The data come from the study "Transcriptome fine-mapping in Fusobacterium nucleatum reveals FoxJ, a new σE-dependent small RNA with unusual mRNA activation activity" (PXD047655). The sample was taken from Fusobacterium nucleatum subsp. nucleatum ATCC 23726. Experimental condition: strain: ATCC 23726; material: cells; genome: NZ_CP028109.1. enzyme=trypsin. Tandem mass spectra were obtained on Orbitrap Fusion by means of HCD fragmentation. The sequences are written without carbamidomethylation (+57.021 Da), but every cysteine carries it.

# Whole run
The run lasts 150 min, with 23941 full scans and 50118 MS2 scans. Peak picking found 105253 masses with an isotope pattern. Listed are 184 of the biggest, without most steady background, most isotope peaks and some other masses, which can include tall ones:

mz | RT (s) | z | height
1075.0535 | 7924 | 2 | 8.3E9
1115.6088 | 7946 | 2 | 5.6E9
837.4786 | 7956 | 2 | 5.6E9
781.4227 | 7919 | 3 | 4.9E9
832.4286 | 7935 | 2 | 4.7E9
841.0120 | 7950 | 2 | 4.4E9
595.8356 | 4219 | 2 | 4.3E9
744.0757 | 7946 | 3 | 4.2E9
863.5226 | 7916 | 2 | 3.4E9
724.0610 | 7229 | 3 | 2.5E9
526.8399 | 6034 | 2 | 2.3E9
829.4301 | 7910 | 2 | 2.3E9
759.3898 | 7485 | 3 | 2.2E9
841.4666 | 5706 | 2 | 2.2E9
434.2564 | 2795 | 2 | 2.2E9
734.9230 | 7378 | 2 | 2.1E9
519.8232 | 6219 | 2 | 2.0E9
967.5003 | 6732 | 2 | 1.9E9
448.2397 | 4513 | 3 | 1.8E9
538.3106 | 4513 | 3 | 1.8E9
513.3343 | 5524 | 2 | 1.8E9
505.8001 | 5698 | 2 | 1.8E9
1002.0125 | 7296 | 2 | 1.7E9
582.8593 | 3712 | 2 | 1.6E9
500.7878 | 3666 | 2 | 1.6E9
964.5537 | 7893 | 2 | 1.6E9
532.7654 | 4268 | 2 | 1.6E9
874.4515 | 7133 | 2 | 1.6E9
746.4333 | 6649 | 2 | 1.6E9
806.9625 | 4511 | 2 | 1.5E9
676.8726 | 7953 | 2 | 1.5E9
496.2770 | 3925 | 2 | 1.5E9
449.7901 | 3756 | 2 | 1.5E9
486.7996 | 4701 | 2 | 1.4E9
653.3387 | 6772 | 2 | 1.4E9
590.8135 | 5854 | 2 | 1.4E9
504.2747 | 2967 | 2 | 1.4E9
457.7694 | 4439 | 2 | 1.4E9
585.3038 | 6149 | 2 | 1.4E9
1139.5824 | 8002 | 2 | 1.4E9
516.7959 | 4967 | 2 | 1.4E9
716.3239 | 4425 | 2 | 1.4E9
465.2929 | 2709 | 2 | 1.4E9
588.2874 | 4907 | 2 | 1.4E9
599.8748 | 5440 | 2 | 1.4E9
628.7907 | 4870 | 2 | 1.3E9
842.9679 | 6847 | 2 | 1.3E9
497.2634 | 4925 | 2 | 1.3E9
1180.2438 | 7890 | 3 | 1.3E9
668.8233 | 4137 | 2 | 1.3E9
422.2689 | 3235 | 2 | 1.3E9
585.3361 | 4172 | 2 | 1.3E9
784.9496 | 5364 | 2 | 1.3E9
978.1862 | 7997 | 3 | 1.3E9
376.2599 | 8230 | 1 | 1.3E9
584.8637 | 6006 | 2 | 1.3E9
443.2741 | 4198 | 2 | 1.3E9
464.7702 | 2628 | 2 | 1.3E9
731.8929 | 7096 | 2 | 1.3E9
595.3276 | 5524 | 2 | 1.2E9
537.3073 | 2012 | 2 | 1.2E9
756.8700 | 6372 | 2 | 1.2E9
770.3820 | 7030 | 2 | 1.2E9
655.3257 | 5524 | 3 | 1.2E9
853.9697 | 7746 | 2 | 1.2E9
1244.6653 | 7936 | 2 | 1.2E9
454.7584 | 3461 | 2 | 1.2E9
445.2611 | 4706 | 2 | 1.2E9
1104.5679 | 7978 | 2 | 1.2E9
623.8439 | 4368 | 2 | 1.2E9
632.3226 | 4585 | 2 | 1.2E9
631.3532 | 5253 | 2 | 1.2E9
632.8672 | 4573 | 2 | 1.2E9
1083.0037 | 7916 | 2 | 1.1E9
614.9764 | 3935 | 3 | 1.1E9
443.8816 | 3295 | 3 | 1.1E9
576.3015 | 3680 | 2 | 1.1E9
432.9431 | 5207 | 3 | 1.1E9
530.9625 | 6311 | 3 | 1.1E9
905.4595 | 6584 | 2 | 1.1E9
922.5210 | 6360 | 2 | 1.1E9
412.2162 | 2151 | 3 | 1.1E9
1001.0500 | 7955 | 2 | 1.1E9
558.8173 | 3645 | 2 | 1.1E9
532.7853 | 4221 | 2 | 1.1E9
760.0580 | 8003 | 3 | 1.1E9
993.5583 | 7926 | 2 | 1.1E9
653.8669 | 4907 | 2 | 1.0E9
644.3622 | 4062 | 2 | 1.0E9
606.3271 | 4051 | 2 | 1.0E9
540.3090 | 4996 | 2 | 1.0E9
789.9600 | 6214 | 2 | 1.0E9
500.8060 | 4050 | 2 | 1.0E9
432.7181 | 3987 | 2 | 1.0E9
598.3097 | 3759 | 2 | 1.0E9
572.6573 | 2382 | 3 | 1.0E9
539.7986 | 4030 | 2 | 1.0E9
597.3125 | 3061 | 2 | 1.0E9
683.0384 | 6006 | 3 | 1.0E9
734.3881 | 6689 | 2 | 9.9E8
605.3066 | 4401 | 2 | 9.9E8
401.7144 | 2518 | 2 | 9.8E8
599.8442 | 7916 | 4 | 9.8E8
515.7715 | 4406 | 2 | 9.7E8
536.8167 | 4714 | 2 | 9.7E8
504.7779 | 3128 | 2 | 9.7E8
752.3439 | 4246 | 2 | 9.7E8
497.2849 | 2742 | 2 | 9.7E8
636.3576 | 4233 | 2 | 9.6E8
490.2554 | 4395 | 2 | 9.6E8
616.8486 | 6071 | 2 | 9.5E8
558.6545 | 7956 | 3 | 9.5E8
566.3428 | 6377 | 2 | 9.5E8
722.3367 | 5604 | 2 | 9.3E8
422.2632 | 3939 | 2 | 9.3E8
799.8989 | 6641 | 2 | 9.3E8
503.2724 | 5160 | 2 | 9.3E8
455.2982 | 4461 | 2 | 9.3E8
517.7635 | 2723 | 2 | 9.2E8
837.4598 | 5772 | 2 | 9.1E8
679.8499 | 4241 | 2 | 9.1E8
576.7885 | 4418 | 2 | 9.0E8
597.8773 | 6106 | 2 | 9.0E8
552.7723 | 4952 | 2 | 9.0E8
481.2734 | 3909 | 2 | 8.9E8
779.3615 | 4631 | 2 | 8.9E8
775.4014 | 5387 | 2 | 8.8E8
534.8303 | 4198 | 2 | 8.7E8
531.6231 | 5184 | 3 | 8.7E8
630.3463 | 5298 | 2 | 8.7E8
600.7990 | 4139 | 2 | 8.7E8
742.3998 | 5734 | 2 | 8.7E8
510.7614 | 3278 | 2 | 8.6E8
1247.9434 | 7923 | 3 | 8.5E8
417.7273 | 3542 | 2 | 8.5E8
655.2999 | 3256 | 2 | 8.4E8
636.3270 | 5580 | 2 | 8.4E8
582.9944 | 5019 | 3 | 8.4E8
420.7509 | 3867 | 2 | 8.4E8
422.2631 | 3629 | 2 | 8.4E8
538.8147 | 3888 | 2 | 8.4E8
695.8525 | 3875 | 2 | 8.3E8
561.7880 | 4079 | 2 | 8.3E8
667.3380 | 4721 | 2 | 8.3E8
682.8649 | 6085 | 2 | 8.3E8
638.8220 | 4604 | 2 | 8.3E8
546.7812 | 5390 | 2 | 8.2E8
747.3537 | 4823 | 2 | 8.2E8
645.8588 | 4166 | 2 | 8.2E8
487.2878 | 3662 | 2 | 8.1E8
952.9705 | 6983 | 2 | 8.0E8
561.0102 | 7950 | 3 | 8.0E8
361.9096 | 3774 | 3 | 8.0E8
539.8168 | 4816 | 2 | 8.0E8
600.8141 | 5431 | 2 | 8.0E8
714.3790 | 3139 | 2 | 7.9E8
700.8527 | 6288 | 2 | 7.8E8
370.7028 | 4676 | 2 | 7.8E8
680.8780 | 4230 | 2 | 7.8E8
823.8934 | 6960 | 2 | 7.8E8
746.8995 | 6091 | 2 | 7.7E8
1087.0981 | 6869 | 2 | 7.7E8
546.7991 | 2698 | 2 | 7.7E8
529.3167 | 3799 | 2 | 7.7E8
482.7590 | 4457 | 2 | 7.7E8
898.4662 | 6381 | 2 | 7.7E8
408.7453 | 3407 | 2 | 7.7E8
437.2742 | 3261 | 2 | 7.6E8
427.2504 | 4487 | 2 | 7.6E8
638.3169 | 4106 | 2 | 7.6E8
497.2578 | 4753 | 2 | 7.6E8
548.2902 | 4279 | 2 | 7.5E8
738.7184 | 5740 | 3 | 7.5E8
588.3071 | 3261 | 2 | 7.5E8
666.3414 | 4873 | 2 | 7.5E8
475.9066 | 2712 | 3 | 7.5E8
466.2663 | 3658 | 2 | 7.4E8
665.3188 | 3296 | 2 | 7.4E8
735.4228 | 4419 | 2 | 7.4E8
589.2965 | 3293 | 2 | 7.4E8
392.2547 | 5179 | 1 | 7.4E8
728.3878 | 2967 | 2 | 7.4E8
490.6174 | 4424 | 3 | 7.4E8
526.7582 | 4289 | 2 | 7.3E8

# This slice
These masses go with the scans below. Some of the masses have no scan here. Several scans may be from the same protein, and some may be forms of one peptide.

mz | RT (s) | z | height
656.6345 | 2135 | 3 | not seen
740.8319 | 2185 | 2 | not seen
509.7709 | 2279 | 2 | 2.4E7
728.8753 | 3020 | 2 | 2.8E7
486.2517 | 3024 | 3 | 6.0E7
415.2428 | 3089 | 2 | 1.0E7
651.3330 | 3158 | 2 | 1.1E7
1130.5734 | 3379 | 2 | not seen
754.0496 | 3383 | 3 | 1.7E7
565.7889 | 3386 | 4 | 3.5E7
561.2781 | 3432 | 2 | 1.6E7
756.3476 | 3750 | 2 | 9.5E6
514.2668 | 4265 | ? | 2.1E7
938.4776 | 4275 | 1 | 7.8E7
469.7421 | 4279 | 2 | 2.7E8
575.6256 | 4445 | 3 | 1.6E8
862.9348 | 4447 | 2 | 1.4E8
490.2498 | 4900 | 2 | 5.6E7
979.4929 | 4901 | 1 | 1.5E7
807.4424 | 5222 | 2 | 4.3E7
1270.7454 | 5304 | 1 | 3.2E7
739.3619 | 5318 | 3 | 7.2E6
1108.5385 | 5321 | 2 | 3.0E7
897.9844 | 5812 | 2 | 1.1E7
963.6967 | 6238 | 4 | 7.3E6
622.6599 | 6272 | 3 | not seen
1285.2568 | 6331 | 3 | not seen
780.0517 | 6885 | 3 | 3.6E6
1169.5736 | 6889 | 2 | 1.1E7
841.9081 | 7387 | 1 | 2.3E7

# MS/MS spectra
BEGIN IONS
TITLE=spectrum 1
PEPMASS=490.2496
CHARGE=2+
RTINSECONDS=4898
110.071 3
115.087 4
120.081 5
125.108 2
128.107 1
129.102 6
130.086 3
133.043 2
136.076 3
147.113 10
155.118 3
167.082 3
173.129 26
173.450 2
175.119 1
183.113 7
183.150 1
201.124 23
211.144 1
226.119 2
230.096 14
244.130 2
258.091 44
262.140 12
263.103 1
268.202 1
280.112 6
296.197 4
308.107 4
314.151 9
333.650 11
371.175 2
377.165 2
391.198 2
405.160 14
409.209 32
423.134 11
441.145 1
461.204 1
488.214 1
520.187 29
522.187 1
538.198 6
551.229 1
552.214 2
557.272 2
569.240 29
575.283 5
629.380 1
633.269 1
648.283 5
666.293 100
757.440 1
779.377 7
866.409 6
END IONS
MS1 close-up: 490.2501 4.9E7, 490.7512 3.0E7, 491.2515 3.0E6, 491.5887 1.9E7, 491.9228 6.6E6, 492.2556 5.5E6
What each peak is:
- y1 +K, 147.11
- y2 +D, 262.14
- y3 +F, 409.21
- y4 +C, 569.24
- y5 +P, 666.29
- y5++, 333.65
- y6 +I, 779.38
- y7 +S, 866.41
- b2 +LS, 201.12
- y1-H2O, 129.10
- y1-NH3, 130.09
- y2-H2O, 244.13
- y3-H2O, 391.20
- y4-H2O, 551.23
- y4-NH3, 552.21
- y5-H2O, 648.28
- b2-H2O, 183.11
- b3-H2O, 296.20
- a2, 173.13
- int. IP-CO, 183.15
- int. IP, 211.14
- int. PC-CO, 230.10
- int. PC, 258.09
- int. FD, 263.10
- int. CF-CO, 280.11
- int. CF, 308.11
- int. IPC, 371.18
- int. PCF, 405.16
- int. CFD, 423.13
- int. PCFD, 520.19
- F immonium, 120.08
- C(cam) immonium, 133.04
Matches: {"LSIPCFDK": "99%"}

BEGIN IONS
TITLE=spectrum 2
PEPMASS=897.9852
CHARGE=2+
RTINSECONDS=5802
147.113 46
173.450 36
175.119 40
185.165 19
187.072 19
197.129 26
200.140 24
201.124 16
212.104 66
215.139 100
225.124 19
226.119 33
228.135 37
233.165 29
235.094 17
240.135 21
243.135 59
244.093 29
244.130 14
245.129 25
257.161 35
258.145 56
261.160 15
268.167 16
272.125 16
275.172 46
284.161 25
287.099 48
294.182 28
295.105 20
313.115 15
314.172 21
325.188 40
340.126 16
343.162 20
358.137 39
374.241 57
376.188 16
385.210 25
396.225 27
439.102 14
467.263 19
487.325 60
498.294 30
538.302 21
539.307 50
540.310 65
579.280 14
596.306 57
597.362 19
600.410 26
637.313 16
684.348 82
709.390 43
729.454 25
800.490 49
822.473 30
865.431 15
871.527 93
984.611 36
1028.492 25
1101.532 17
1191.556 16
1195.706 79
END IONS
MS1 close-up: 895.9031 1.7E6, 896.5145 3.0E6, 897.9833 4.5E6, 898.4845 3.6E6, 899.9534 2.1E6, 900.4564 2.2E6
What each peak is:
- y1 +K, 147.11
- y2 +Q, 275.17
- y3 +V, 374.24
- y4 +L, 487.33
- y5 +I, 600.41
- y6 +E, 729.45
- y7 +A, 800.49
- y8 +A, 871.53
- y9 +I, 984.61
- y11 +PN, 1195.71
- b2 +EL, 243.14
- b3 +A, 314.17
- y2-H2O, 257.16
- y2-NH3, 258.15
- b2-H2O, 225.12
- a2, 215.14
- int. AN(deam)G, 244.09
- int. AAE, 272.13
- int. N(deam)GN, 287.10
- int. PNI, 325.19
- int. AN(deam)GN, 358.14
- int. IAAE, 385.21
- int. PNIA, 396.23
- int. PNIAA, 467.26
- int. PNIAAE, 596.31
Matches: {"ELAN(deam)GNPNIAAEILVQK": "85%", "ELANGN(deam)PNIAAEILVQK": "5%"}

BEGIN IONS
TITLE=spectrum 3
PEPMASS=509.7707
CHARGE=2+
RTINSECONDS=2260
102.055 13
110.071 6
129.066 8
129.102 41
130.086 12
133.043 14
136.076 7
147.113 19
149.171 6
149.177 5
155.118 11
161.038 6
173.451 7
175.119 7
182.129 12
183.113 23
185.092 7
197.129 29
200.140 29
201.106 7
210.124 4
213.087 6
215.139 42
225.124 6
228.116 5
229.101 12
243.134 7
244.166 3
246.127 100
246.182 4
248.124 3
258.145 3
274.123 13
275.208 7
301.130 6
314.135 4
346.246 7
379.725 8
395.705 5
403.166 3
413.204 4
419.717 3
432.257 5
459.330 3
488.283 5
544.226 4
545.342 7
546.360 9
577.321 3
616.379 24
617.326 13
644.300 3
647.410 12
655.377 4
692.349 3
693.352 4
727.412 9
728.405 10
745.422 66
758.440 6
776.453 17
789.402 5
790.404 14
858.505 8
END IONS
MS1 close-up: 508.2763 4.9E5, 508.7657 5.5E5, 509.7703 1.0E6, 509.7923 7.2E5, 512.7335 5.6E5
What each peak is:
- y1 +K, 147.11
- y3 +RE, 432.26
- y4 +I, 545.34
- y5 +A, 616.38
- y6 +E, 745.42
- y7 +I, 858.51
- b2 +CI, 274.12
- b3 +E, 403.17
- y1-H2O, 129.10
- y1-NH3, 130.09
- y2-H2O, 258.15
- y6-H2O, 727.41
- a1, 133.04
- a2, 246.13
- E immonium, 102.06
Matches: {"CIEAIREK": "99%"}

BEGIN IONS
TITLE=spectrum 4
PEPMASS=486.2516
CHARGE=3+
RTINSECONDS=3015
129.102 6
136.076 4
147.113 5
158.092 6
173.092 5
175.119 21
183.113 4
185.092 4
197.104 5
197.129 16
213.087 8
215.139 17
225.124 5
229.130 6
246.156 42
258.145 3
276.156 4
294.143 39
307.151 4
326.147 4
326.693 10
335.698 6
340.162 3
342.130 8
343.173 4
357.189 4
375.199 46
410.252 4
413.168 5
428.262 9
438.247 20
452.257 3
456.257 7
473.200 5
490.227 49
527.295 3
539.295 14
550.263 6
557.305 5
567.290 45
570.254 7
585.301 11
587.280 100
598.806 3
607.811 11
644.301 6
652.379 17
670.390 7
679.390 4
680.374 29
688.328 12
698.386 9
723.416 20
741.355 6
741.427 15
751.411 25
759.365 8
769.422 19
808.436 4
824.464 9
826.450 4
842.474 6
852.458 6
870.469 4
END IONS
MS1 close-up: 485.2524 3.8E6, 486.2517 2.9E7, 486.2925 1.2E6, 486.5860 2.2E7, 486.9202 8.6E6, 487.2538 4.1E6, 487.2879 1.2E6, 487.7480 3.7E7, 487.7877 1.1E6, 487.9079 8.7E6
What each peak is:
- y1 +R, 175.12
- y2 +A, 246.16
- y3 +E, 375.20
- y4 +D, 490.23
- y5 +P, 587.28
- y5++, 294.14
- y6 +T, 688.33
- y7 +A, 759.37
- y11++, 607.81
- b4, 456.26
- b5 +E, 585.30
- b6 +I, 698.39
- b7 +A, 769.42
- b8 +T, 870.47
- y1-NH3, 158.09
- y2-NH3, 229.13
- y3-H2O, 357.19
- y4-NH3, 473.20
- y5-NH3, 570.25
- y7-H2O, 741.36
- y11-H2O++, 598.81
- b2-H2O, 225.12
- b4-H2O, 438.25
- b5-H2O, 567.29
- b6-H2O, 680.37
- b7-H2O, 751.41
- b8-H2O, 852.46
- a2, 215.14
- a4, 428.26
- a5, 557.31
- a6, 670.39
- a7, 741.43
- a8, 842.47
- int. AT, 173.09
- int. PD-CO, 185.09
- int. PD, 213.09
- int. PDE, 342.13
- int. GRE, 343.17
- int. PDEA, 413.17
Matches: {"ELGREIATPDEAR": "99%"}

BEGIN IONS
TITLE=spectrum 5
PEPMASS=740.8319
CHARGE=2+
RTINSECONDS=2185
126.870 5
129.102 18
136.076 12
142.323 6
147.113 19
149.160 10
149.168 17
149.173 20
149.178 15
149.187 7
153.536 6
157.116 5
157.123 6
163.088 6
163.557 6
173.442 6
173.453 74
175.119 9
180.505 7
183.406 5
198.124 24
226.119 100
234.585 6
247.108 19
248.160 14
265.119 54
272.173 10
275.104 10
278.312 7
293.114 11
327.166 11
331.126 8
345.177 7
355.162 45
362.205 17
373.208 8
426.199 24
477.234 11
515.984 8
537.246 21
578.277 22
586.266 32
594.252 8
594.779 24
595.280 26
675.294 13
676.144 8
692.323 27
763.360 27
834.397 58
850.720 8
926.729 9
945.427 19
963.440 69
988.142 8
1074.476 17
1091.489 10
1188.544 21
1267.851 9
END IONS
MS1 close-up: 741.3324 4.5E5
What each peak is:
- y1 +K, 147.11
- y2 +T, 248.16
- y3 +N, 362.21
- y4 +D, 477.23
- y5 +T, 578.28
- y6 +N, 692.32
- y7 +A, 763.36
- y8 +A, 834.40
- y9 +E, 963.44
- y10 +Q, 1091.49
- y11 +P, 1188.54
- y11++, 594.78
- b2 +EY, 293.11
- y1-H2O, 129.10
- y3-NH3, 345.18
- y6-NH3, 675.29
- y9-H2O, 945.43
- y10-NH3, 1074.48
- y10-H2O++, 537.25
- y11-NH3++, 586.27
- b2-H2O, 275.10
- a2, 265.12
- int. PQ-CO, 198.12
- int. PQ, 226.12
- int. NTD, 331.13
- int. PQE, 355.16
- int. PQEA, 426.20
- Y immonium, 136.08
- y11++ isotope, 595.28
Matches: {"EYPQEAANTDNTK": "99%"}

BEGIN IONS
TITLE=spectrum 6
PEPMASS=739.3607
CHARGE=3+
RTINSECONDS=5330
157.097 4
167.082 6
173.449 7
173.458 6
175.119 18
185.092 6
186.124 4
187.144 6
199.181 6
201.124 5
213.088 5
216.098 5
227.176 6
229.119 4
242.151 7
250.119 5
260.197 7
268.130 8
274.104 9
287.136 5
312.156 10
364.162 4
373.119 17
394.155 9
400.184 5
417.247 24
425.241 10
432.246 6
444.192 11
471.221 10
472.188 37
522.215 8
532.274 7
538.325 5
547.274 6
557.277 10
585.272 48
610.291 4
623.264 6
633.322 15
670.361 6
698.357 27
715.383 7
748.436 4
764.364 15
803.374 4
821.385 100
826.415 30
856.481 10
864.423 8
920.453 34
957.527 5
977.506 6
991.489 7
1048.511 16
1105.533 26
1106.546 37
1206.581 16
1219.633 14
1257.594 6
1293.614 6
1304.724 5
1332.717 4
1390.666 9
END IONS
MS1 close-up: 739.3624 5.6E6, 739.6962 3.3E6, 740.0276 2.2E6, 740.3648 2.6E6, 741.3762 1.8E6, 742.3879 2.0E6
What each peak is:
- y1 +R, 175.12
- y3 +LE, 417.25
- y4 +D, 532.27
- y5 +T, 633.32
- y6 +M, 764.36
- y7 +G, 821.39
- y8 +V, 920.45
- y9 +A, 991.49
- y10 +G, 1048.51
- y11 +G, 1105.53
- y12 +T, 1206.58
- y13 +S, 1293.61
- y14 +P, 1390.67
- b3 +CPD, 373.12
- b4 +V, 472.19
- b5 +I, 585.27
- b6 +I, 698.36
- b7 +Q, 826.42
- y2-NH3, 287.14
- y7-H2O, 803.37
- a4, 444.19
- a5, 557.28
- a6, 670.36
- int. VG, 157.10
- int. PS-H2O, 167.08
- int. PS, 185.09
- int. II-CO, 199.18
- int. DL-CO, 201.12
- int. PD, 213.09
- int. TGG, 216.10
- int. II, 227.18
- int. DL, 229.12
- int. IQ, 242.15
- int. PDV, 312.16
- int. PSTGG, 400.18
- int. PDVI, 425.24
- int. PSTGGA, 471.22
- int. PDVII, 538.33
Matches: {"CPDVIIQPSTGGAVGMTDLER": "99%"}

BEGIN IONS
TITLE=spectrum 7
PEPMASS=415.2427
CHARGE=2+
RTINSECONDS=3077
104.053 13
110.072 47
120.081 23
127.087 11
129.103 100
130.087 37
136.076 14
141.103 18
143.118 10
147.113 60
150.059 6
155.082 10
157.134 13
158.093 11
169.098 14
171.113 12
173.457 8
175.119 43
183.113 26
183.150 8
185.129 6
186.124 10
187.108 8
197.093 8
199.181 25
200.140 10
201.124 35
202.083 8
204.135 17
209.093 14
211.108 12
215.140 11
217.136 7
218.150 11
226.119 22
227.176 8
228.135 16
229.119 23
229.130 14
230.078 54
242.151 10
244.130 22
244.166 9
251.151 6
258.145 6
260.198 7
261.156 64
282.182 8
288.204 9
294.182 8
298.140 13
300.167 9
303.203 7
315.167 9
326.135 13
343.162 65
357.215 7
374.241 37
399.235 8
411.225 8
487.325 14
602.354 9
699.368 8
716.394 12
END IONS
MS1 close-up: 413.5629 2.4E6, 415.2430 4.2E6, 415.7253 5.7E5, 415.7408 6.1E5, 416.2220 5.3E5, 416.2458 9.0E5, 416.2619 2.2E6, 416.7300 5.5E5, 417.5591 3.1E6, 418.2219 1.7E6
What each peak is:
- y1 +K, 147.11
- y2 +N, 261.16
- y3 +L, 374.24
- y4 +I, 487.33
- y4++, 244.17
- y5 +D, 602.35
- y6 +N, 716.39
- b2 +IN, 228.14
- b3 +D, 343.16
- y1-H2O, 129.10
- y1-NH3, 130.09
- y2-NH3, 244.13
- y3-NH3, 357.22
- y6-NH3, 699.37
- b2-NH3, 211.11
- b3-NH3, 326.14
- a2, 200.14
- a3, 315.17
Matches: {"INDILNK": "70%", "INDIINK": "25%"}
The I/L forms fit the peaks equally well.

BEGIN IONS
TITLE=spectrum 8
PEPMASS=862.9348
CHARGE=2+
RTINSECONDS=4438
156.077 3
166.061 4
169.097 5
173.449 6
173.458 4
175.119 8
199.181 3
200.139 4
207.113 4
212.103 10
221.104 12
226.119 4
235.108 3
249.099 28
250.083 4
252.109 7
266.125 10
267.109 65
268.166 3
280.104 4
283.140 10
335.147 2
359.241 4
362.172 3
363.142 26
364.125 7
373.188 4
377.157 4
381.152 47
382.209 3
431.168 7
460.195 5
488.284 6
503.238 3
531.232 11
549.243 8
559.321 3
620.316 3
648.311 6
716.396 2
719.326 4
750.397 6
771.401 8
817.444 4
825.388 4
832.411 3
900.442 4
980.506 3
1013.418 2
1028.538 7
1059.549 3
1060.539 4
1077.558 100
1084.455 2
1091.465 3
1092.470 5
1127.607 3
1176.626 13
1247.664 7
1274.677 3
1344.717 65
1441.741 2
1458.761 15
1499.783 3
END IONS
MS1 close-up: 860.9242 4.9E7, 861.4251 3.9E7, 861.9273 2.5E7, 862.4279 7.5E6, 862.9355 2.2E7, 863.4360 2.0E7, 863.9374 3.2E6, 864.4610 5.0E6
What each peak is:
- y1 +R, 175.12
- y3 +IA, 359.24
- y4 +E, 488.28
- y6 +VE, 716.40
- y7 +T, 817.44
- y8 +Y, 980.51
- y9 +P, 1077.56
- y10 +V, 1176.63
- y11 +A, 1247.66
- y12 +P, 1344.72
- y13 +N, 1458.76
- b2 +EH, 267.11
- b3 +N, 381.15
- b5 +PA, 549.24
- b6 +V, 648.31
- b7++ +P, 373.19
- y9-H2O, 1059.55
- y9-NH3, 1060.54
- y13-NH3, 1441.74
- b2-H2O, 249.10
- b3-H2O, 363.14
- b3-NH3, 364.13
- b4-H2O, 460.20
- b5-H2O, 531.23
- a6, 620.32
- int. PA, 169.10
- int. NP, 212.10
- int. HN, 252.11
- int. PAV, 268.17
- int. NPA, 283.14
- int. PYT, 362.17
- int. NPAV, 382.21
- int. PYTVEE, 719.33
Matches: {"EHNPAVPYTVEEIAR": "99%"}

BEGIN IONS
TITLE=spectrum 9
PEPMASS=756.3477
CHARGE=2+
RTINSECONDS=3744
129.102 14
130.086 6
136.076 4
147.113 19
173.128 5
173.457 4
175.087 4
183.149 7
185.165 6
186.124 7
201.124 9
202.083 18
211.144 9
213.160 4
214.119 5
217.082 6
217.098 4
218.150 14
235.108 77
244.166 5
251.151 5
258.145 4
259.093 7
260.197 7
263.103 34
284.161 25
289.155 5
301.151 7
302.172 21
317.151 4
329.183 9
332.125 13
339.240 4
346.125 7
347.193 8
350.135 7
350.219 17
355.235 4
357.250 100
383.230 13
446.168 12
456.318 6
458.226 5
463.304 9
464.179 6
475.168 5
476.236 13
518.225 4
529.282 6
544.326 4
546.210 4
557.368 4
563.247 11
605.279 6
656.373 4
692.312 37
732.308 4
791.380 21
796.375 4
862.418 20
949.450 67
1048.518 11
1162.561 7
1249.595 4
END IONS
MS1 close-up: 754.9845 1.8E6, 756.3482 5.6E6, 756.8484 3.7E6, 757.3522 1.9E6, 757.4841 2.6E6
What each peak is:
- y1 +K, 147.11
- y2 +A, 218.15
- y3 +E, 347.19
- y4 +E, 476.24
- y5 +E, 605.28
- y6 +S, 692.31
- y7 +V, 791.38
- y8 +A, 862.42
- y9 +S, 949.45
- y10 +V, 1048.52
- y11 +N, 1162.56
- y12 +S, 1249.60
- b2 +DF, 263.10
- b3 +S, 350.14
- b4 +N, 464.18
- b5 +V, 563.25
- y1-H2O, 129.10
- y1-NH3, 130.09
- y2-NH3, 201.12
- y3-H2O, 329.18
- y4-H2O, 458.23
- b3-H2O, 332.13
- b4-H2O, 446.17
- a2, 235.11
- int. NV-CO, 186.12
- int. SN, 202.08
- int. NV, 214.12
- int. SE, 217.08
- int. VSA, 258.15
- int. EE, 259.09
- int. SNV, 301.15
- int. SEE, 346.13
- int. SEEE, 475.17
Matches: {"DFSNVSAVSEEEAK": "99%"}

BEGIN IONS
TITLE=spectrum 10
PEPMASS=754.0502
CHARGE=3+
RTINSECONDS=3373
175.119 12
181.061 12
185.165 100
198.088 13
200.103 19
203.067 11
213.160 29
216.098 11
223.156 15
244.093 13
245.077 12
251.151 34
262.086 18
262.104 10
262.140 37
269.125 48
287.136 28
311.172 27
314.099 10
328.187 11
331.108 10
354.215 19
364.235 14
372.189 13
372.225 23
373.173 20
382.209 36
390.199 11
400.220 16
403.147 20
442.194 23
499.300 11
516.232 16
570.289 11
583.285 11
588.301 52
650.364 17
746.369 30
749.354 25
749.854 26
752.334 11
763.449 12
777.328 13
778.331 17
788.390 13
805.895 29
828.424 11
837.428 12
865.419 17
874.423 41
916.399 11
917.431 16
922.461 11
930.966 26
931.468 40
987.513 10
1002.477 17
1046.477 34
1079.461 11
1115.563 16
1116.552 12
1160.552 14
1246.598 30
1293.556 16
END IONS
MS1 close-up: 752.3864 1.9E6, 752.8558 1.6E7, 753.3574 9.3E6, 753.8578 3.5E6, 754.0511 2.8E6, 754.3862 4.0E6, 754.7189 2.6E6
What each peak is:
- y2 +DK, 262.14
- y3 +Q, 390.20
- y5 +PT, 588.30
- y7 +GT, 746.37
- y13++, 749.35
- y14++ +L, 805.90
- y15++ +H, 874.42
- y16++ +I, 930.97
- y17++ +I, 987.51
- b3 +AGA, 200.10
- b4 +S, 287.14
- b5 +I, 400.22
- b7 +IH, 650.36
- b8 +L, 763.45
- y3-H2O, 372.19
- y3-NH3, 373.17
- y5-H2O, 570.29
- y15-H2O++, 865.42
- y16-NH3++, 922.46
- b4-H2O, 269.13
- b5-H2O, 382.21
- a5, 372.23
- int. GAS-H2O, 198.09
- int. GAS, 216.10
- int. IIH, 364.24
- int. PTQD, 442.19
- y13++ isotope, 749.85
- y16++ isotope, 931.47
Matches: {"AGASIIHLHVREDDGTPTQDK": "99%"}

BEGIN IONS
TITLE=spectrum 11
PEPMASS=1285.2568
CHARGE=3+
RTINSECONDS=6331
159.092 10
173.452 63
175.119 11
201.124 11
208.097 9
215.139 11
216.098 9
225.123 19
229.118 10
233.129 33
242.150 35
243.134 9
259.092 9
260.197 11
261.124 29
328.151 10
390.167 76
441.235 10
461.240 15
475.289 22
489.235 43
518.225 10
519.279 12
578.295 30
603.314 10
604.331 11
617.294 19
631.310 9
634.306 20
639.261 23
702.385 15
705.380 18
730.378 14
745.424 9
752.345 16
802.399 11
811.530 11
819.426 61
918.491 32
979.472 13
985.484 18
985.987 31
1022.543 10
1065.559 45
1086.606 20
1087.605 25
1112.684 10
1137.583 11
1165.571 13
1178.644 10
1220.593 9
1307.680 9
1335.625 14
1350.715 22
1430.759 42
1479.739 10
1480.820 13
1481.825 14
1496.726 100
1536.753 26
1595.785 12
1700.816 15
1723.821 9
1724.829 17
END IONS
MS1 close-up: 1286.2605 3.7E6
What each peak is:
- y2 +IK, 260.20
- y4 +NT, 475.29
- y5 +E, 604.33
- y6 +T, 705.38
- y8 +VN, 918.49
- y9 +F, 1065.56
- b2 +LQ, 242.15
- b2-NH3, 225.12
- int. PTE, 328.15
- int. PTEL, 441.24
- int. PTELH, 578.30
Matches: {"LQPTELHPEM(ox)ATLDCGTCNFGGDEVFVNTENTIK": "60%", "none of these": "40%"}

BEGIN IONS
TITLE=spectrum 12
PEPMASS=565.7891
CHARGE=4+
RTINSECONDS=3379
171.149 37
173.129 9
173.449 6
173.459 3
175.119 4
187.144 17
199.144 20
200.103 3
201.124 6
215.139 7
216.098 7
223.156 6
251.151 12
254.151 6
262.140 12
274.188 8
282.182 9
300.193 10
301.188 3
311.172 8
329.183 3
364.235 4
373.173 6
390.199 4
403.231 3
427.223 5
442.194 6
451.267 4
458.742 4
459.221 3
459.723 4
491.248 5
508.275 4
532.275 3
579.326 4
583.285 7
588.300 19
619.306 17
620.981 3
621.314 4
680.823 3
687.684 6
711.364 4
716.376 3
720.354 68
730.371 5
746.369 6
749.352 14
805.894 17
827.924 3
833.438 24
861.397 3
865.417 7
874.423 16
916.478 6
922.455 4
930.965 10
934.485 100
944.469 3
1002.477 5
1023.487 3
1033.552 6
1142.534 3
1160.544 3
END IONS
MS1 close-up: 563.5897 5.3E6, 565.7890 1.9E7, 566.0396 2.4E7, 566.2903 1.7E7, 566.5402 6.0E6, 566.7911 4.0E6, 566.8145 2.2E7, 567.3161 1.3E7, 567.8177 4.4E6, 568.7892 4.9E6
The same neutral mass as scan 10, in a different charge state and at about the same time. The peaks in common include that scan's y2, y3, y5, y7, y13++, y14++, y15++ and y16++.
What each peak is:
- y2 +DK, 262.14
- y3 +Q, 390.20
- y4 +T, 491.25
- y5 +P, 588.30
- y7 +GT, 746.37
- y8 +D, 861.40
- y12++, 680.82
- y13++ +H, 749.35
- y14++ +L, 805.89
- y15++ +H, 874.42
- y15+++, 583.29
- y16++ +I, 930.97
- y16+++, 620.98
- y18+++ +SI, 687.68
- y19+++ +A, 711.36
- y20+++ +G, 730.37
- b3 +AGA, 200.10
- y3-NH3, 373.17
- y15-H2O++, 865.42
- y16-NH3++, 922.46
- b16-H2O++, 827.92
- int. GAS, 216.10
- int. GASI, 329.18
- int. IIH, 364.24
- int. PTQD, 442.19
- int. SIIH, 451.27
- y16+++ isotope, 621.31
Matches: {"AGASIIHLHVREDDGTPTQDK": "99%"}

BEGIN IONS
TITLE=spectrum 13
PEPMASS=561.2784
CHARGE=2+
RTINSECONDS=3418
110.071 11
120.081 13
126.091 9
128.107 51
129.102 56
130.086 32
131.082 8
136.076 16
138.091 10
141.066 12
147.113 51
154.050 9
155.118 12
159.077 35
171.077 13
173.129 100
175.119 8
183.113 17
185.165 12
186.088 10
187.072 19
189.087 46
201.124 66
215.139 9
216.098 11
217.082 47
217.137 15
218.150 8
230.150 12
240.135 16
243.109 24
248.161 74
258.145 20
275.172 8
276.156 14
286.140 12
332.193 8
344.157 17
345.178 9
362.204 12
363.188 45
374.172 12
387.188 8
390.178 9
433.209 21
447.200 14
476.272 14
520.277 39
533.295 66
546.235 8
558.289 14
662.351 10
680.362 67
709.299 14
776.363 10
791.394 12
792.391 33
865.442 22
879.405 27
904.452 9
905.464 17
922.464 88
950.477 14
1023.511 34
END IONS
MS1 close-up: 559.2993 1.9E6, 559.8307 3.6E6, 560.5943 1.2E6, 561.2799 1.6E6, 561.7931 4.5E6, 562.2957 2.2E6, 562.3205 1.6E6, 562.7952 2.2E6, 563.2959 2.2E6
What each peak is:
- y1 +K, 147.11
- y2 +E, 276.16
- y4 +PF, 520.28
- y7 +GNT, 792.39
- b2 +SE, 217.08
- b4 +IG, 387.19
- y1-H2O, 129.10
- y1-NH3, 130.09
- y2-H2O, 258.15
- a2, 189.09
- int. PFE, 374.17
- F immonium, 120.08
Matches: {"SEIGNTPFEK": "99%"}
Likely also present: VTGGQFGIDTK (2+), giving b2 201.12, y2 248.16, y3 363.19, y4 476.27, y5 533.30, y6 680.36, y8 865.44, y9 922.46, y10 1023.51

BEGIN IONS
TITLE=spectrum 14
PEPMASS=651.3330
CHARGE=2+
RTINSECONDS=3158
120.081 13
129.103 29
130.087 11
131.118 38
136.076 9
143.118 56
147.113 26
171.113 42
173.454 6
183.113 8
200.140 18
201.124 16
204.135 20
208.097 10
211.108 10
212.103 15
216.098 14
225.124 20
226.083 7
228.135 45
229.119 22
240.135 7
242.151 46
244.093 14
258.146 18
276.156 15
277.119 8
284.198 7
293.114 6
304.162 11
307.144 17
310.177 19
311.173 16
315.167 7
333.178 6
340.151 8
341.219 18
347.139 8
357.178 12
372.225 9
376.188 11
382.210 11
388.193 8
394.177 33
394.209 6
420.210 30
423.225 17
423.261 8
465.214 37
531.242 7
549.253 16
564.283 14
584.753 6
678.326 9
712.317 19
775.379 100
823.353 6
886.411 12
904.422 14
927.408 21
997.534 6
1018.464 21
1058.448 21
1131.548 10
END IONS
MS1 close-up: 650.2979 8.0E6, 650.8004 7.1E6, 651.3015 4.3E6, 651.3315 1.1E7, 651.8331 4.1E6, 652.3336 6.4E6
What each peak is:
- y1 +K, 147.11
- y2 +C, 307.14
- y3 +S, 394.18
- y4 +A, 465.21
- y5 +V, 564.28
- y6 +N, 678.33
- y7 +P, 775.38
- y7++, 388.19
- y8 +E, 904.42
- y9 +N, 1018.46
- y10 +L, 1131.55
- b2 +AV, 171.11
- b3 +L, 284.20
- y1-H2O, 129.10
- y1-NH3, 130.09
- y8-H2O, 886.41
- a2, 143.12
- int. VAS-H2O, 240.14
- int. VAS, 258.15
- int. PNV, 311.17
- int. LNE, 357.18
- int. PNVA, 382.21
Matches: {"AVLNEPNVASCK": "99%"}
Likely also present: LQMSQYESEGK (2+), giving y2 204.14, b2 242.15, y3 333.18, y4 420.21, y5 549.25, y6 712.32, y8 927.41, y9 1058.45

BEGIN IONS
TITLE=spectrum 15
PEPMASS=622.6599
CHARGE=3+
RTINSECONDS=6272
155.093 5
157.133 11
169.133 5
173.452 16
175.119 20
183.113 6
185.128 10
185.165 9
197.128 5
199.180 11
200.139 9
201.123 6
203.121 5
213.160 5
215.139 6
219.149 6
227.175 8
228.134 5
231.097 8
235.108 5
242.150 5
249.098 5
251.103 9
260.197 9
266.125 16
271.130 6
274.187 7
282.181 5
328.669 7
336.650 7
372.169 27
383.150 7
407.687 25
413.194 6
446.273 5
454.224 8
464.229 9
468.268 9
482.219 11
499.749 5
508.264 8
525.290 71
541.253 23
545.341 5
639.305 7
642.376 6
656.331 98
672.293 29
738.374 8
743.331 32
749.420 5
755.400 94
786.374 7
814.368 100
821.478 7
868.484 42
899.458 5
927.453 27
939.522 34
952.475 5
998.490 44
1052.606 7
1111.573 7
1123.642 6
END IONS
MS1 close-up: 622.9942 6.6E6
What each peak is:
- y1 +R, 175.12
- y2 +V, 274.19
- y4 +GH, 468.27
- y5 +G, 525.29
- y6 +M, 656.33
- y6++, 328.67
- y7 +V, 755.40
- y8 +I, 868.48
- y9 +A, 939.52
- y10 +L, 1052.61
- y11 +A, 1123.64
- b2 +HQ, 266.13
- b3 +F, 413.19
- b4 +Q, 541.25
- b4++, 271.13
- b5 +M, 672.29
- b5++, 336.65
- b6 +A, 743.33
- b6++, 372.17
- b7 +A, 814.37
- b7++, 407.69
- b8 +L, 927.45
- b8++, 464.23
- b9 +A, 998.49
- b9++, 499.75
- b10 +I, 1111.57
- y5-NH3, 508.26
- y6-NH3, 639.31
- y7-NH3, 738.37
- b2-NH3, 249.10
- a7, 786.37
- a8, 899.46
- int. AL-CO, 157.13
- int. AL, 185.13
- int. IV-CO, 185.17
- int. IV, 213.16
- int. MGGH, 383.15
Matches: {"HQFQMAALAIVMGGHVR": "99%"}

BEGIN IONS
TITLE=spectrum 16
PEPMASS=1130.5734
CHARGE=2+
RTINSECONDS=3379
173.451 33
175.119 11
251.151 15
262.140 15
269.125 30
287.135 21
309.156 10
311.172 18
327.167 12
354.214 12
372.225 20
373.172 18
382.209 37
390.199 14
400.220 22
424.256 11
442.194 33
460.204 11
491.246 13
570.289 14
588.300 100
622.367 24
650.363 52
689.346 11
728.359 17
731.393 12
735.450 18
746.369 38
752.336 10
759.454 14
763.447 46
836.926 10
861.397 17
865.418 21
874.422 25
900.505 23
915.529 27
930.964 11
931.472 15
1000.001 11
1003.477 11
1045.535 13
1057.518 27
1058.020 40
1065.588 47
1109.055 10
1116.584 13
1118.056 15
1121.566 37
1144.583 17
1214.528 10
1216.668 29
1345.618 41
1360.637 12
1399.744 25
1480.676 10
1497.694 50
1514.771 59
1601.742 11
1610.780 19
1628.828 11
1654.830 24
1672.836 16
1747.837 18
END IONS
The same neutral mass as scan 10, in a different charge state and at about the same time. The peaks in common include scan 10's b7, b8, y2, y3, y5, y7, y15++ and y16++.
What each peak is:
- y2 +DK, 262.14
- y3 +Q, 390.20
- y4 +T, 491.25
- y5 +P, 588.30
- y6 +T, 689.35
- y7 +G, 746.37
- y8 +D, 861.40
- y12, 1360.64
- y13 +H, 1497.69
- y14 +L, 1610.78
- y15 +H, 1747.84
- y15++, 874.42
- y16++ +I, 930.96
- b4, 287.14
- b5 +I, 400.22
- b7 +IH, 650.36
- b8 +L, 763.45
- b9 +H, 900.51
- b13, 1399.74
- b14 +D, 1514.77
- b16 +GT, 1672.84
- b16++, 836.93
- b19++ +PTQ, 1000.00
- b20++ +D, 1057.52
- y3-NH3, 373.17
- y5-H2O, 570.29
- y7-H2O, 728.36
- y13-NH3, 1480.68
- y15-H2O++, 865.42
- y19-NH3++, 1058.02
- b4-H2O, 269.13
- b5-H2O, 382.21
- b16-H2O, 1654.83
- a5, 372.23
- a7, 622.37
- a8, 735.45
- precursor-H2O++, 1121.57
- int. IH, 251.15
- int. PTQ-H2O, 309.16
- int. PTQ, 327.17
- int. PTQD, 442.19
- y16++ isotope, 931.47
Matches: {"AGASIIHLHVREDDGTPTQDK": "99%"}

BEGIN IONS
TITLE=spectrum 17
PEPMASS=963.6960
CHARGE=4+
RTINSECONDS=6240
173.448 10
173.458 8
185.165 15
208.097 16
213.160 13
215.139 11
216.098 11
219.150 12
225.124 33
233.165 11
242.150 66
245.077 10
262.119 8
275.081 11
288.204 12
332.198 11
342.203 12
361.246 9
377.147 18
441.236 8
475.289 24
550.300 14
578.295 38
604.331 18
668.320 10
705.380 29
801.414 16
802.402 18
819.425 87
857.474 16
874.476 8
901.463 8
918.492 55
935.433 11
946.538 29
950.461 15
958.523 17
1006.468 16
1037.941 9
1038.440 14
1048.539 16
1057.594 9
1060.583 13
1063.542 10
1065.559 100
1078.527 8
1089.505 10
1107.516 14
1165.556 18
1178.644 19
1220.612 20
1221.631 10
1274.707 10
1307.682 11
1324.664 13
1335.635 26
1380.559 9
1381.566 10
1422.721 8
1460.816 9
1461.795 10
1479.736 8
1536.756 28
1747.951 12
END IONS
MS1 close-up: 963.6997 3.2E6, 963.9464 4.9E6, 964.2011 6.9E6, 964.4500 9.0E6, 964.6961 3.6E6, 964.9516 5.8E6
What each peak is:
- y3 +TIK, 361.25
- y4 +N, 475.29
- y5 +E, 604.33
- y6 +T, 705.38
- y8 +VN, 918.49
- y9 +F, 1065.56
- y10 +I, 1178.64
- y11 +E, 1307.68
- y12 +D, 1422.72
- y13 +G, 1479.74
- y14 +G, 1536.76
- b2 +LQ, 242.15
- y8-NH3, 901.46
- y9-NH3, 1048.54
- b2-NH3, 225.12
- int. TL, 215.14
- int. NT, 216.10
- int. DE, 245.08
- int. NF, 262.12
- int. CN, 275.08
- int. FGGD, 377.15
- int. PTEL, 441.24
- int. PTELH, 578.30
Matches: {"LQPTELHPEMATLDCGTCNFGGDEIFVNTENTIK": "90%"}
Likely also present: IVEFTDYVTPNLALSDK (2+), giving b2 213.16, b3 342.20, y8 857.47, y9 958.52, y10 1057.59

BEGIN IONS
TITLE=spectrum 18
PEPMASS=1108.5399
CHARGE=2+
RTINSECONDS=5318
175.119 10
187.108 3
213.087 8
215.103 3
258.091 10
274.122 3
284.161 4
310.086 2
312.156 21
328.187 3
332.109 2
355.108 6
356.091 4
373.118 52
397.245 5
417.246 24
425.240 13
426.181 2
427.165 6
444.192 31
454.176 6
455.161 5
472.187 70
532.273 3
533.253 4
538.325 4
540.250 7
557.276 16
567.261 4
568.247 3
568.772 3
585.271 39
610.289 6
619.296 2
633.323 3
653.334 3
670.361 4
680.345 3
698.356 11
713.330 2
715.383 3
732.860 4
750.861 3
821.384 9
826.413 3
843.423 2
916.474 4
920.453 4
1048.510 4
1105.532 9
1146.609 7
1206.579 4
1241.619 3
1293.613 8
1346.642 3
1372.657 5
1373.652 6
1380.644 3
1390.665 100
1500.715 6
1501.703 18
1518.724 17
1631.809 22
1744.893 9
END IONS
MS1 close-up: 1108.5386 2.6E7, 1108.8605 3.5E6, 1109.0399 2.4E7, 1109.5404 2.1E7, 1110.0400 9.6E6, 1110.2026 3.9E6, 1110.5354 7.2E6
Same neutral mass as scan 6, in a different charge state and at about the same time. Recurring here: scan 6's y5, y7, y8, y10, y11, y12, y13 and y14.
What each peak is:
- y1 +R, 175.12
- y3 +LE, 417.25
- y4 +D, 532.27
- y5 +T, 633.32
- y7 +GM, 821.38
- y8 +V, 920.45
- y10 +GA, 1048.51
- y11 +G, 1105.53
- y12 +T, 1206.58
- y13 +S, 1293.61
- y14 +P, 1390.67
- y15 +Q, 1518.72
- y16 +I, 1631.81
- y17 +I, 1744.89
- b2 +CP, 258.09
- b3 +D, 373.12
- b4 +V, 472.19
- b5 +I, 585.27
- b6 +I, 698.36
- b7 +Q, 826.41
- y14-H2O, 1372.66
- y15-H2O, 1500.72
- y15-NH3, 1501.70
- y15-H2O++, 750.86
- b3-H2O, 355.11
- b4-H2O, 454.18
- b5-H2O, 567.26
- b6-H2O, 680.35
- a4, 444.19
- a5, 557.28
- a6, 670.36
- int. DV-CO, 187.11
- int. PD, 213.09
- int. DV, 215.10
- int. PDV, 312.16
- int. DVI, 328.19
- int. PDVI, 425.24
- int. PDVII, 538.33
- y14-H2O isotope, 1373.65
Matches: {"CPDVIIQPSTGGAVGMTDLER": "99%"}

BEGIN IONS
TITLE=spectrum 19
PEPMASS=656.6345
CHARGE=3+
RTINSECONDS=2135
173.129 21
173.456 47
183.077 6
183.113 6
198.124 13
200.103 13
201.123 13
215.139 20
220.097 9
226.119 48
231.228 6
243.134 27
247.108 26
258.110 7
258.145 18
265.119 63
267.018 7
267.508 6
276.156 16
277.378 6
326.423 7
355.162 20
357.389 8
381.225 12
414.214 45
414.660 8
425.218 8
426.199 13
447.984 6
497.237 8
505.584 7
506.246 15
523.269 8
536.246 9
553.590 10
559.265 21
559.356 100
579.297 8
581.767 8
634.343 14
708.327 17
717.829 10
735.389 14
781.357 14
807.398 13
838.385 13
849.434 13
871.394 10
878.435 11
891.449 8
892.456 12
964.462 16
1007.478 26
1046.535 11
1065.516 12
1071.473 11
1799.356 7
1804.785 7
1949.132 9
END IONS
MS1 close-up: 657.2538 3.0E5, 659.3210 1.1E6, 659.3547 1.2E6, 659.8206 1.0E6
Relative to scan 5, the neutral mass is about 487.23 Da heavier. Shifted by that mass: that scan's y1 to 634.34 (y5 here), y2 to 735.39 (y6 here), y3 to 849.43 (y7 here), y4 to 964.46 (y8 here), y5 to 1065.52 (y9 here).
What each peak is:
- y2 +EK, 276.16
- y4 +TE, 506.25
- y5 +K, 634.34
- y6 +T, 735.39
- y7 +N, 849.43
- y7++, 425.22
- y8 +D, 964.46
- y9 +T, 1065.52
- y15++, 838.39
- y15+++, 559.27
- y2-H2O, 258.15
- y10-NH3++, 581.77
- y14-NH3++, 781.36
- a2, 265.12
- int. PQE, 355.16
- int. PQEA, 426.20
- int. PQEAA, 497.24
Matches: {"EYPQEAANTDNTKTEEK": "99%"}

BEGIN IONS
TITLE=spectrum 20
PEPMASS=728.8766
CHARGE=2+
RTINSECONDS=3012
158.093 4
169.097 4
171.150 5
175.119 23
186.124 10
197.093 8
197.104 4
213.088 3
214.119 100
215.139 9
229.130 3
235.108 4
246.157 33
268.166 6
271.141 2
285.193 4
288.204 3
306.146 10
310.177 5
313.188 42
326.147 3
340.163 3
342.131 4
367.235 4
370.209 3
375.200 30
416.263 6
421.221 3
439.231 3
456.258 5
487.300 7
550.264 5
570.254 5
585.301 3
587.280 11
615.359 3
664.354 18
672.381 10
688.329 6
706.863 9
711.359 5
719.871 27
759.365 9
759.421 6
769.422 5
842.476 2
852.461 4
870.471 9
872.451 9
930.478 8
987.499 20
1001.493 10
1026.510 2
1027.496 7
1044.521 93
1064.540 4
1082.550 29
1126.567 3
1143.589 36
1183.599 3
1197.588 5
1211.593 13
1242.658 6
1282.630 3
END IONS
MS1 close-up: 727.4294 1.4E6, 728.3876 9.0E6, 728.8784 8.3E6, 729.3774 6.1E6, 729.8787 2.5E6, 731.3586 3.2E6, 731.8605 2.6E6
Same neutral mass as scan 4, at another charge and at about the same time. Recurring here: scan 4's b7, b8, y1, y2, y3, y5, y6 and y7.
What each peak is:
- y1 +R, 175.12
- y2 +A, 246.16
- y3 +E, 375.20
- y5 +PD, 587.28
- y6 +T, 688.33
- y7 +A, 759.37
- y8 +I, 872.45
- y9 +E, 1001.49
- y12++ +LGR, 664.35
- b4, 456.26
- b5 +E, 585.30
- b7 +IA, 769.42
- b8 +T, 870.47
- b10 +PD, 1082.55
- b11 +E, 1211.59
- b12 +A, 1282.63
- y1-NH3, 158.09
- y2-NH3, 229.13
- y5-NH3, 570.25
- y11-NH3, 1197.59
- b4-NH3, 439.23
- b8-H2O, 852.46
- b10-H2O, 1064.54
- a2, 215.14
- a8, 842.48
- a11, 1183.60
- precursor-H2O++, 719.87
- int. PDE, 342.13
Matches: {"ELGREIATPDEAR": "99%"}

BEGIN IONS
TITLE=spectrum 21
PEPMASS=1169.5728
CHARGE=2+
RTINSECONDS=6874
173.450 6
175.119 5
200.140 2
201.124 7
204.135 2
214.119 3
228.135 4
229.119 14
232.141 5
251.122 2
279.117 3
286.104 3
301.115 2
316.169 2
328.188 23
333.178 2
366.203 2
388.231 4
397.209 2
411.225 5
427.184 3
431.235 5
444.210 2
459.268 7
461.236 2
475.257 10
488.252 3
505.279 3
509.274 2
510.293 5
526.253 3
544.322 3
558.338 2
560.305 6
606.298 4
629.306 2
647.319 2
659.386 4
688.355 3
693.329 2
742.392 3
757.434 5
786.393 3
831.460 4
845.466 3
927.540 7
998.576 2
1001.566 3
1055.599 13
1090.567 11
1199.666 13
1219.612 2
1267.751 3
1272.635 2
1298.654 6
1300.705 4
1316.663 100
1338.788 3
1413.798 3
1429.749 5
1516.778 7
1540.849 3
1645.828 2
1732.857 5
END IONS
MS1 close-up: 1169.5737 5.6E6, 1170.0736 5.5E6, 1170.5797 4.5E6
What each peak is:
- y1 +R, 175.12
- y2 +G, 232.14
- y4 +GV, 388.23
- y5 +A, 459.27
- y6 +V, 558.34
- y7 +T, 659.39
- y8 +W, 845.47
- y11 +GST, 1090.57
- y12 +E, 1219.61
- y13 +P, 1316.66
- y14 +I, 1429.75
- y15 +S, 1516.78
- y16 +E, 1645.83
- y17 +S, 1732.86
- b2 +DL, 229.12
- b3 +V, 328.19
- b4 +F, 475.26
- b5 +M, 606.30
- b6 +S, 693.33
- y13-H2O, 1298.65
- a2, 201.12
- int. GVG, 214.12
- int. VAG, 228.14
- int. FM-CO, 251.12
- int. FM, 279.12
- int. IPEG, 397.21
- int. TWTV, 488.25
Matches: {"DLVFMSESIPEGSTWTVAGVGR": "99%"}

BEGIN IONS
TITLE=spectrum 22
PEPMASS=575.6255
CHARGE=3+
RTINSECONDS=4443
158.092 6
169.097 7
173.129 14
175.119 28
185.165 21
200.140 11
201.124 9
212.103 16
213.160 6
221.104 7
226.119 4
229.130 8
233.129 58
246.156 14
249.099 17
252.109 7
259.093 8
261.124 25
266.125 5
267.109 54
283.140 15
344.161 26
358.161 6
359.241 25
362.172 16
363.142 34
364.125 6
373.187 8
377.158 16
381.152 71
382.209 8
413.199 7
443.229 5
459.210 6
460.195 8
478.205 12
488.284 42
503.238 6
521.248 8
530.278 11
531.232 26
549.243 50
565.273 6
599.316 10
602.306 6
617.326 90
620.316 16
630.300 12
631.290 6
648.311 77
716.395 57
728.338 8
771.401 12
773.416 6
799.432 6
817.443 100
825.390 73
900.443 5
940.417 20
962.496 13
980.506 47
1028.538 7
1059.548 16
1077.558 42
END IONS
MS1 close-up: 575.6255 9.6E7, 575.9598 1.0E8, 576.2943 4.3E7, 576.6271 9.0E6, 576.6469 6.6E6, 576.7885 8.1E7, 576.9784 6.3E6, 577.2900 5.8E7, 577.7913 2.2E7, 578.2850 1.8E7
Same neutral mass as scan 8, in a different charge state and at about the same time. The peaks in common include that scan's b7++, y1, y3, y4, y6, y7, y8 and y9.
What each peak is:
- y1 +R, 175.12
- y2 +A, 246.16
- y3 +I, 359.24
- y4 +E, 488.28
- y5 +E, 617.33
- y6 +V, 716.40
- y7 +T, 817.44
- y8 +Y, 980.51
- y9 +P, 1077.56
- b2 +EH, 267.11
- b3 +N, 381.15
- b4 +P, 478.21
- b5 +A, 549.24
- b6 +V, 648.31
- b7++ +P, 373.19
- y1-NH3, 158.09
- y2-NH3, 229.13
- y5-H2O, 599.32
- y7-H2O, 799.43
- y8-H2O, 962.50
- y9-H2O, 1059.55
- y9-H2O++, 530.28
- b2-H2O, 249.10
- b3-H2O, 363.14
- b3-NH3, 364.13
- b4-H2O, 460.20
- b5-H2O, 531.23
- b6-H2O, 630.30
- b6-NH3, 631.29
- b7-NH3, 728.34
- a5, 521.25
- a6, 620.32
- int. PA, 169.10
- int. TV-CO, 173.13
- int. TV, 201.12
- int. NP, 212.10
- int. PY-CO, 233.13
- int. HN, 252.11
- int. EE, 259.09
- int. PY, 261.12
- int. NPA, 283.14
- int. PYT-H2O, 344.16
- int. VEE, 358.16
- int. PYT, 362.17
- int. NPAV, 382.21
- int. TVEE, 459.21
Matches: {"EHNPAVPYTVEEIAR": "99%"}

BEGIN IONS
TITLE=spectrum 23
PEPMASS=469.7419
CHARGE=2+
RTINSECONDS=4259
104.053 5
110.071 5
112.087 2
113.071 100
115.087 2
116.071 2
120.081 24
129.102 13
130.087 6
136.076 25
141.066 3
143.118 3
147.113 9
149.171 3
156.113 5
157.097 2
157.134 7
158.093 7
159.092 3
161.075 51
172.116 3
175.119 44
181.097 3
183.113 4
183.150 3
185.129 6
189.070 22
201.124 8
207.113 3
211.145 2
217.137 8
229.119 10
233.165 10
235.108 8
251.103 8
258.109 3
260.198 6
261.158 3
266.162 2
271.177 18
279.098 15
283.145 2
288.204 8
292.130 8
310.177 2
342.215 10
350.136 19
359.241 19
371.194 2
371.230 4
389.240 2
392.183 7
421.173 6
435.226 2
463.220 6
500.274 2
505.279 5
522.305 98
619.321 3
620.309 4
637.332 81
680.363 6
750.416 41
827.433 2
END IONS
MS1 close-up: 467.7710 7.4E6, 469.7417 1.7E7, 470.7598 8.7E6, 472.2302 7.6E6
What each peak is:
- y1 +R, 175.12
- y2 +I, 288.20
- y3 +A, 359.24
- y4 +Y, 522.31
- y5 +D, 637.33
- y6 +I, 750.42
- b2 +GM, 189.07
- y1-NH3, 158.09
- y2-NH3, 271.18
- y3-NH3, 342.22
- y4-NH3, 505.28
- y5-H2O, 619.32
- y5-NH3, 620.31
- a2, 161.08
- int. AI-CO, 157.13
- int. AI, 185.13
- int. ID-CO, 201.12
- int. YA-CO, 207.11
- int. ID, 229.12
- int. YA, 235.11
- int. DY-CO, 251.10
- int. DY, 279.10
- int. DYA, 350.14
- int. IDY, 392.18
- int. IDYA, 463.22
- M immonium, 104.05
- R-NH3 immonium, 112.09
- Y immonium, 136.08
Matches: {"GMIDYAIR": "99%"}

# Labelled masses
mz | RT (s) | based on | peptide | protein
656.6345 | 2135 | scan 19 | EYPQEAANTDNTKTEEK | Lipoprotein (D5RB64)
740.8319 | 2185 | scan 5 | EYPQEAANTDNTK | Lipoprotein (D5RB64)
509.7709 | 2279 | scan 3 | CIEAIREK | kce
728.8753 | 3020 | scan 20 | ELGREIATPDEAR | kce
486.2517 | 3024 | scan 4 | ELGREIATPDEAR | kce
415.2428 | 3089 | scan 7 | INDILNK (I or L uncertain) | Lipoprotein (D5RB64)
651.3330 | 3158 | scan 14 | AVLNEPNVASCK | Lipoprotein (D5RCV2)
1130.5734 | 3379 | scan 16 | AGASIIHLHVREDDGTPTQDK | kce
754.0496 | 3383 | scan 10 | AGASIIHLHVREDDGTPTQDK | kce
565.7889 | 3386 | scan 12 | AGASIIHLHVREDDGTPTQDK | kce
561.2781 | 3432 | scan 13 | SEIGNTPFEK | Lipoprotein (D5RB64)
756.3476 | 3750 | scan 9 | DFSNVSAVSEEEAK | Lipoprotein (D5RB64)
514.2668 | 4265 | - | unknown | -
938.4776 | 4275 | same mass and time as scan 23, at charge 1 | GMIDYAIR | kce
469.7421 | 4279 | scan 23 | GMIDYAIR | kce
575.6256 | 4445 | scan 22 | EHNPAVPYTVEEIAR | kce
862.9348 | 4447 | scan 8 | EHNPAVPYTVEEIAR | kce
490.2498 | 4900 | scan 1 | LSIPCFDK | Lipoprotein (D5RCV2)
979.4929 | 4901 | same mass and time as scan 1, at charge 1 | LSIPCFDK | Lipoprotein (D5RCV2)
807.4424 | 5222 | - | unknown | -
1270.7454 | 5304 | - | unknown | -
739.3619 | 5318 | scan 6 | CPDVIIQPSTGGAVGMTDLER | kce
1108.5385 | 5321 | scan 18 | CPDVIIQPSTGGAVGMTDLER | kce
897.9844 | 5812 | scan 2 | ELAN(deam)GNPNIAAEILVQK | Lipoprotein (D5RB64)
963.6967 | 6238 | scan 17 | LQPTELHPEMATLDCGTCNFGGDEIFVNTENTIK | kce
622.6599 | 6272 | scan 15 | HQFQMAALAIVMGGHVR | kce
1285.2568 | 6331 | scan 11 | LQPTELHPEM(ox)ATLDCGTCNFGGDEVFVNTENTIK (uncertain) | a variant or close relative of kce, if the peptide is right
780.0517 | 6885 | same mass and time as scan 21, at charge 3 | DLVFMSESIPEGSTWTVAGVGR | kce
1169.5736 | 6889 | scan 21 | DLVFMSESIPEGSTWTVAGVGR | kce
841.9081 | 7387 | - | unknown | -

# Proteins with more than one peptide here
- Scans 1 and 14: 2 peptides of Lipoprotein (HMPREF0397_1037, D5RCV2). These scans cover residues 101-108 and 133-144 of its 153 residues.
- Scans 2, 5, 7, 9, 13 and 19: 6 peptides of Lipoprotein (HMPREF0397_0449, D5RB64). These scans cover residues 55-71, 110-123, 131-140 and 171-194 of its 196 residues.
- Scans 3, 4, 6, 8, 10, 12, 15, 16, 17, 18, 20, 21, 22 and 23: 9 peptides of 3-keto-5-aminohexanoate cleavage enzyme (kce, Q8RHX2). These scans cover residues 19-33, 41-61, 67-129, 150-157, 184-222 and 253-265 of its 272 residues. Scan 11 may belong here too.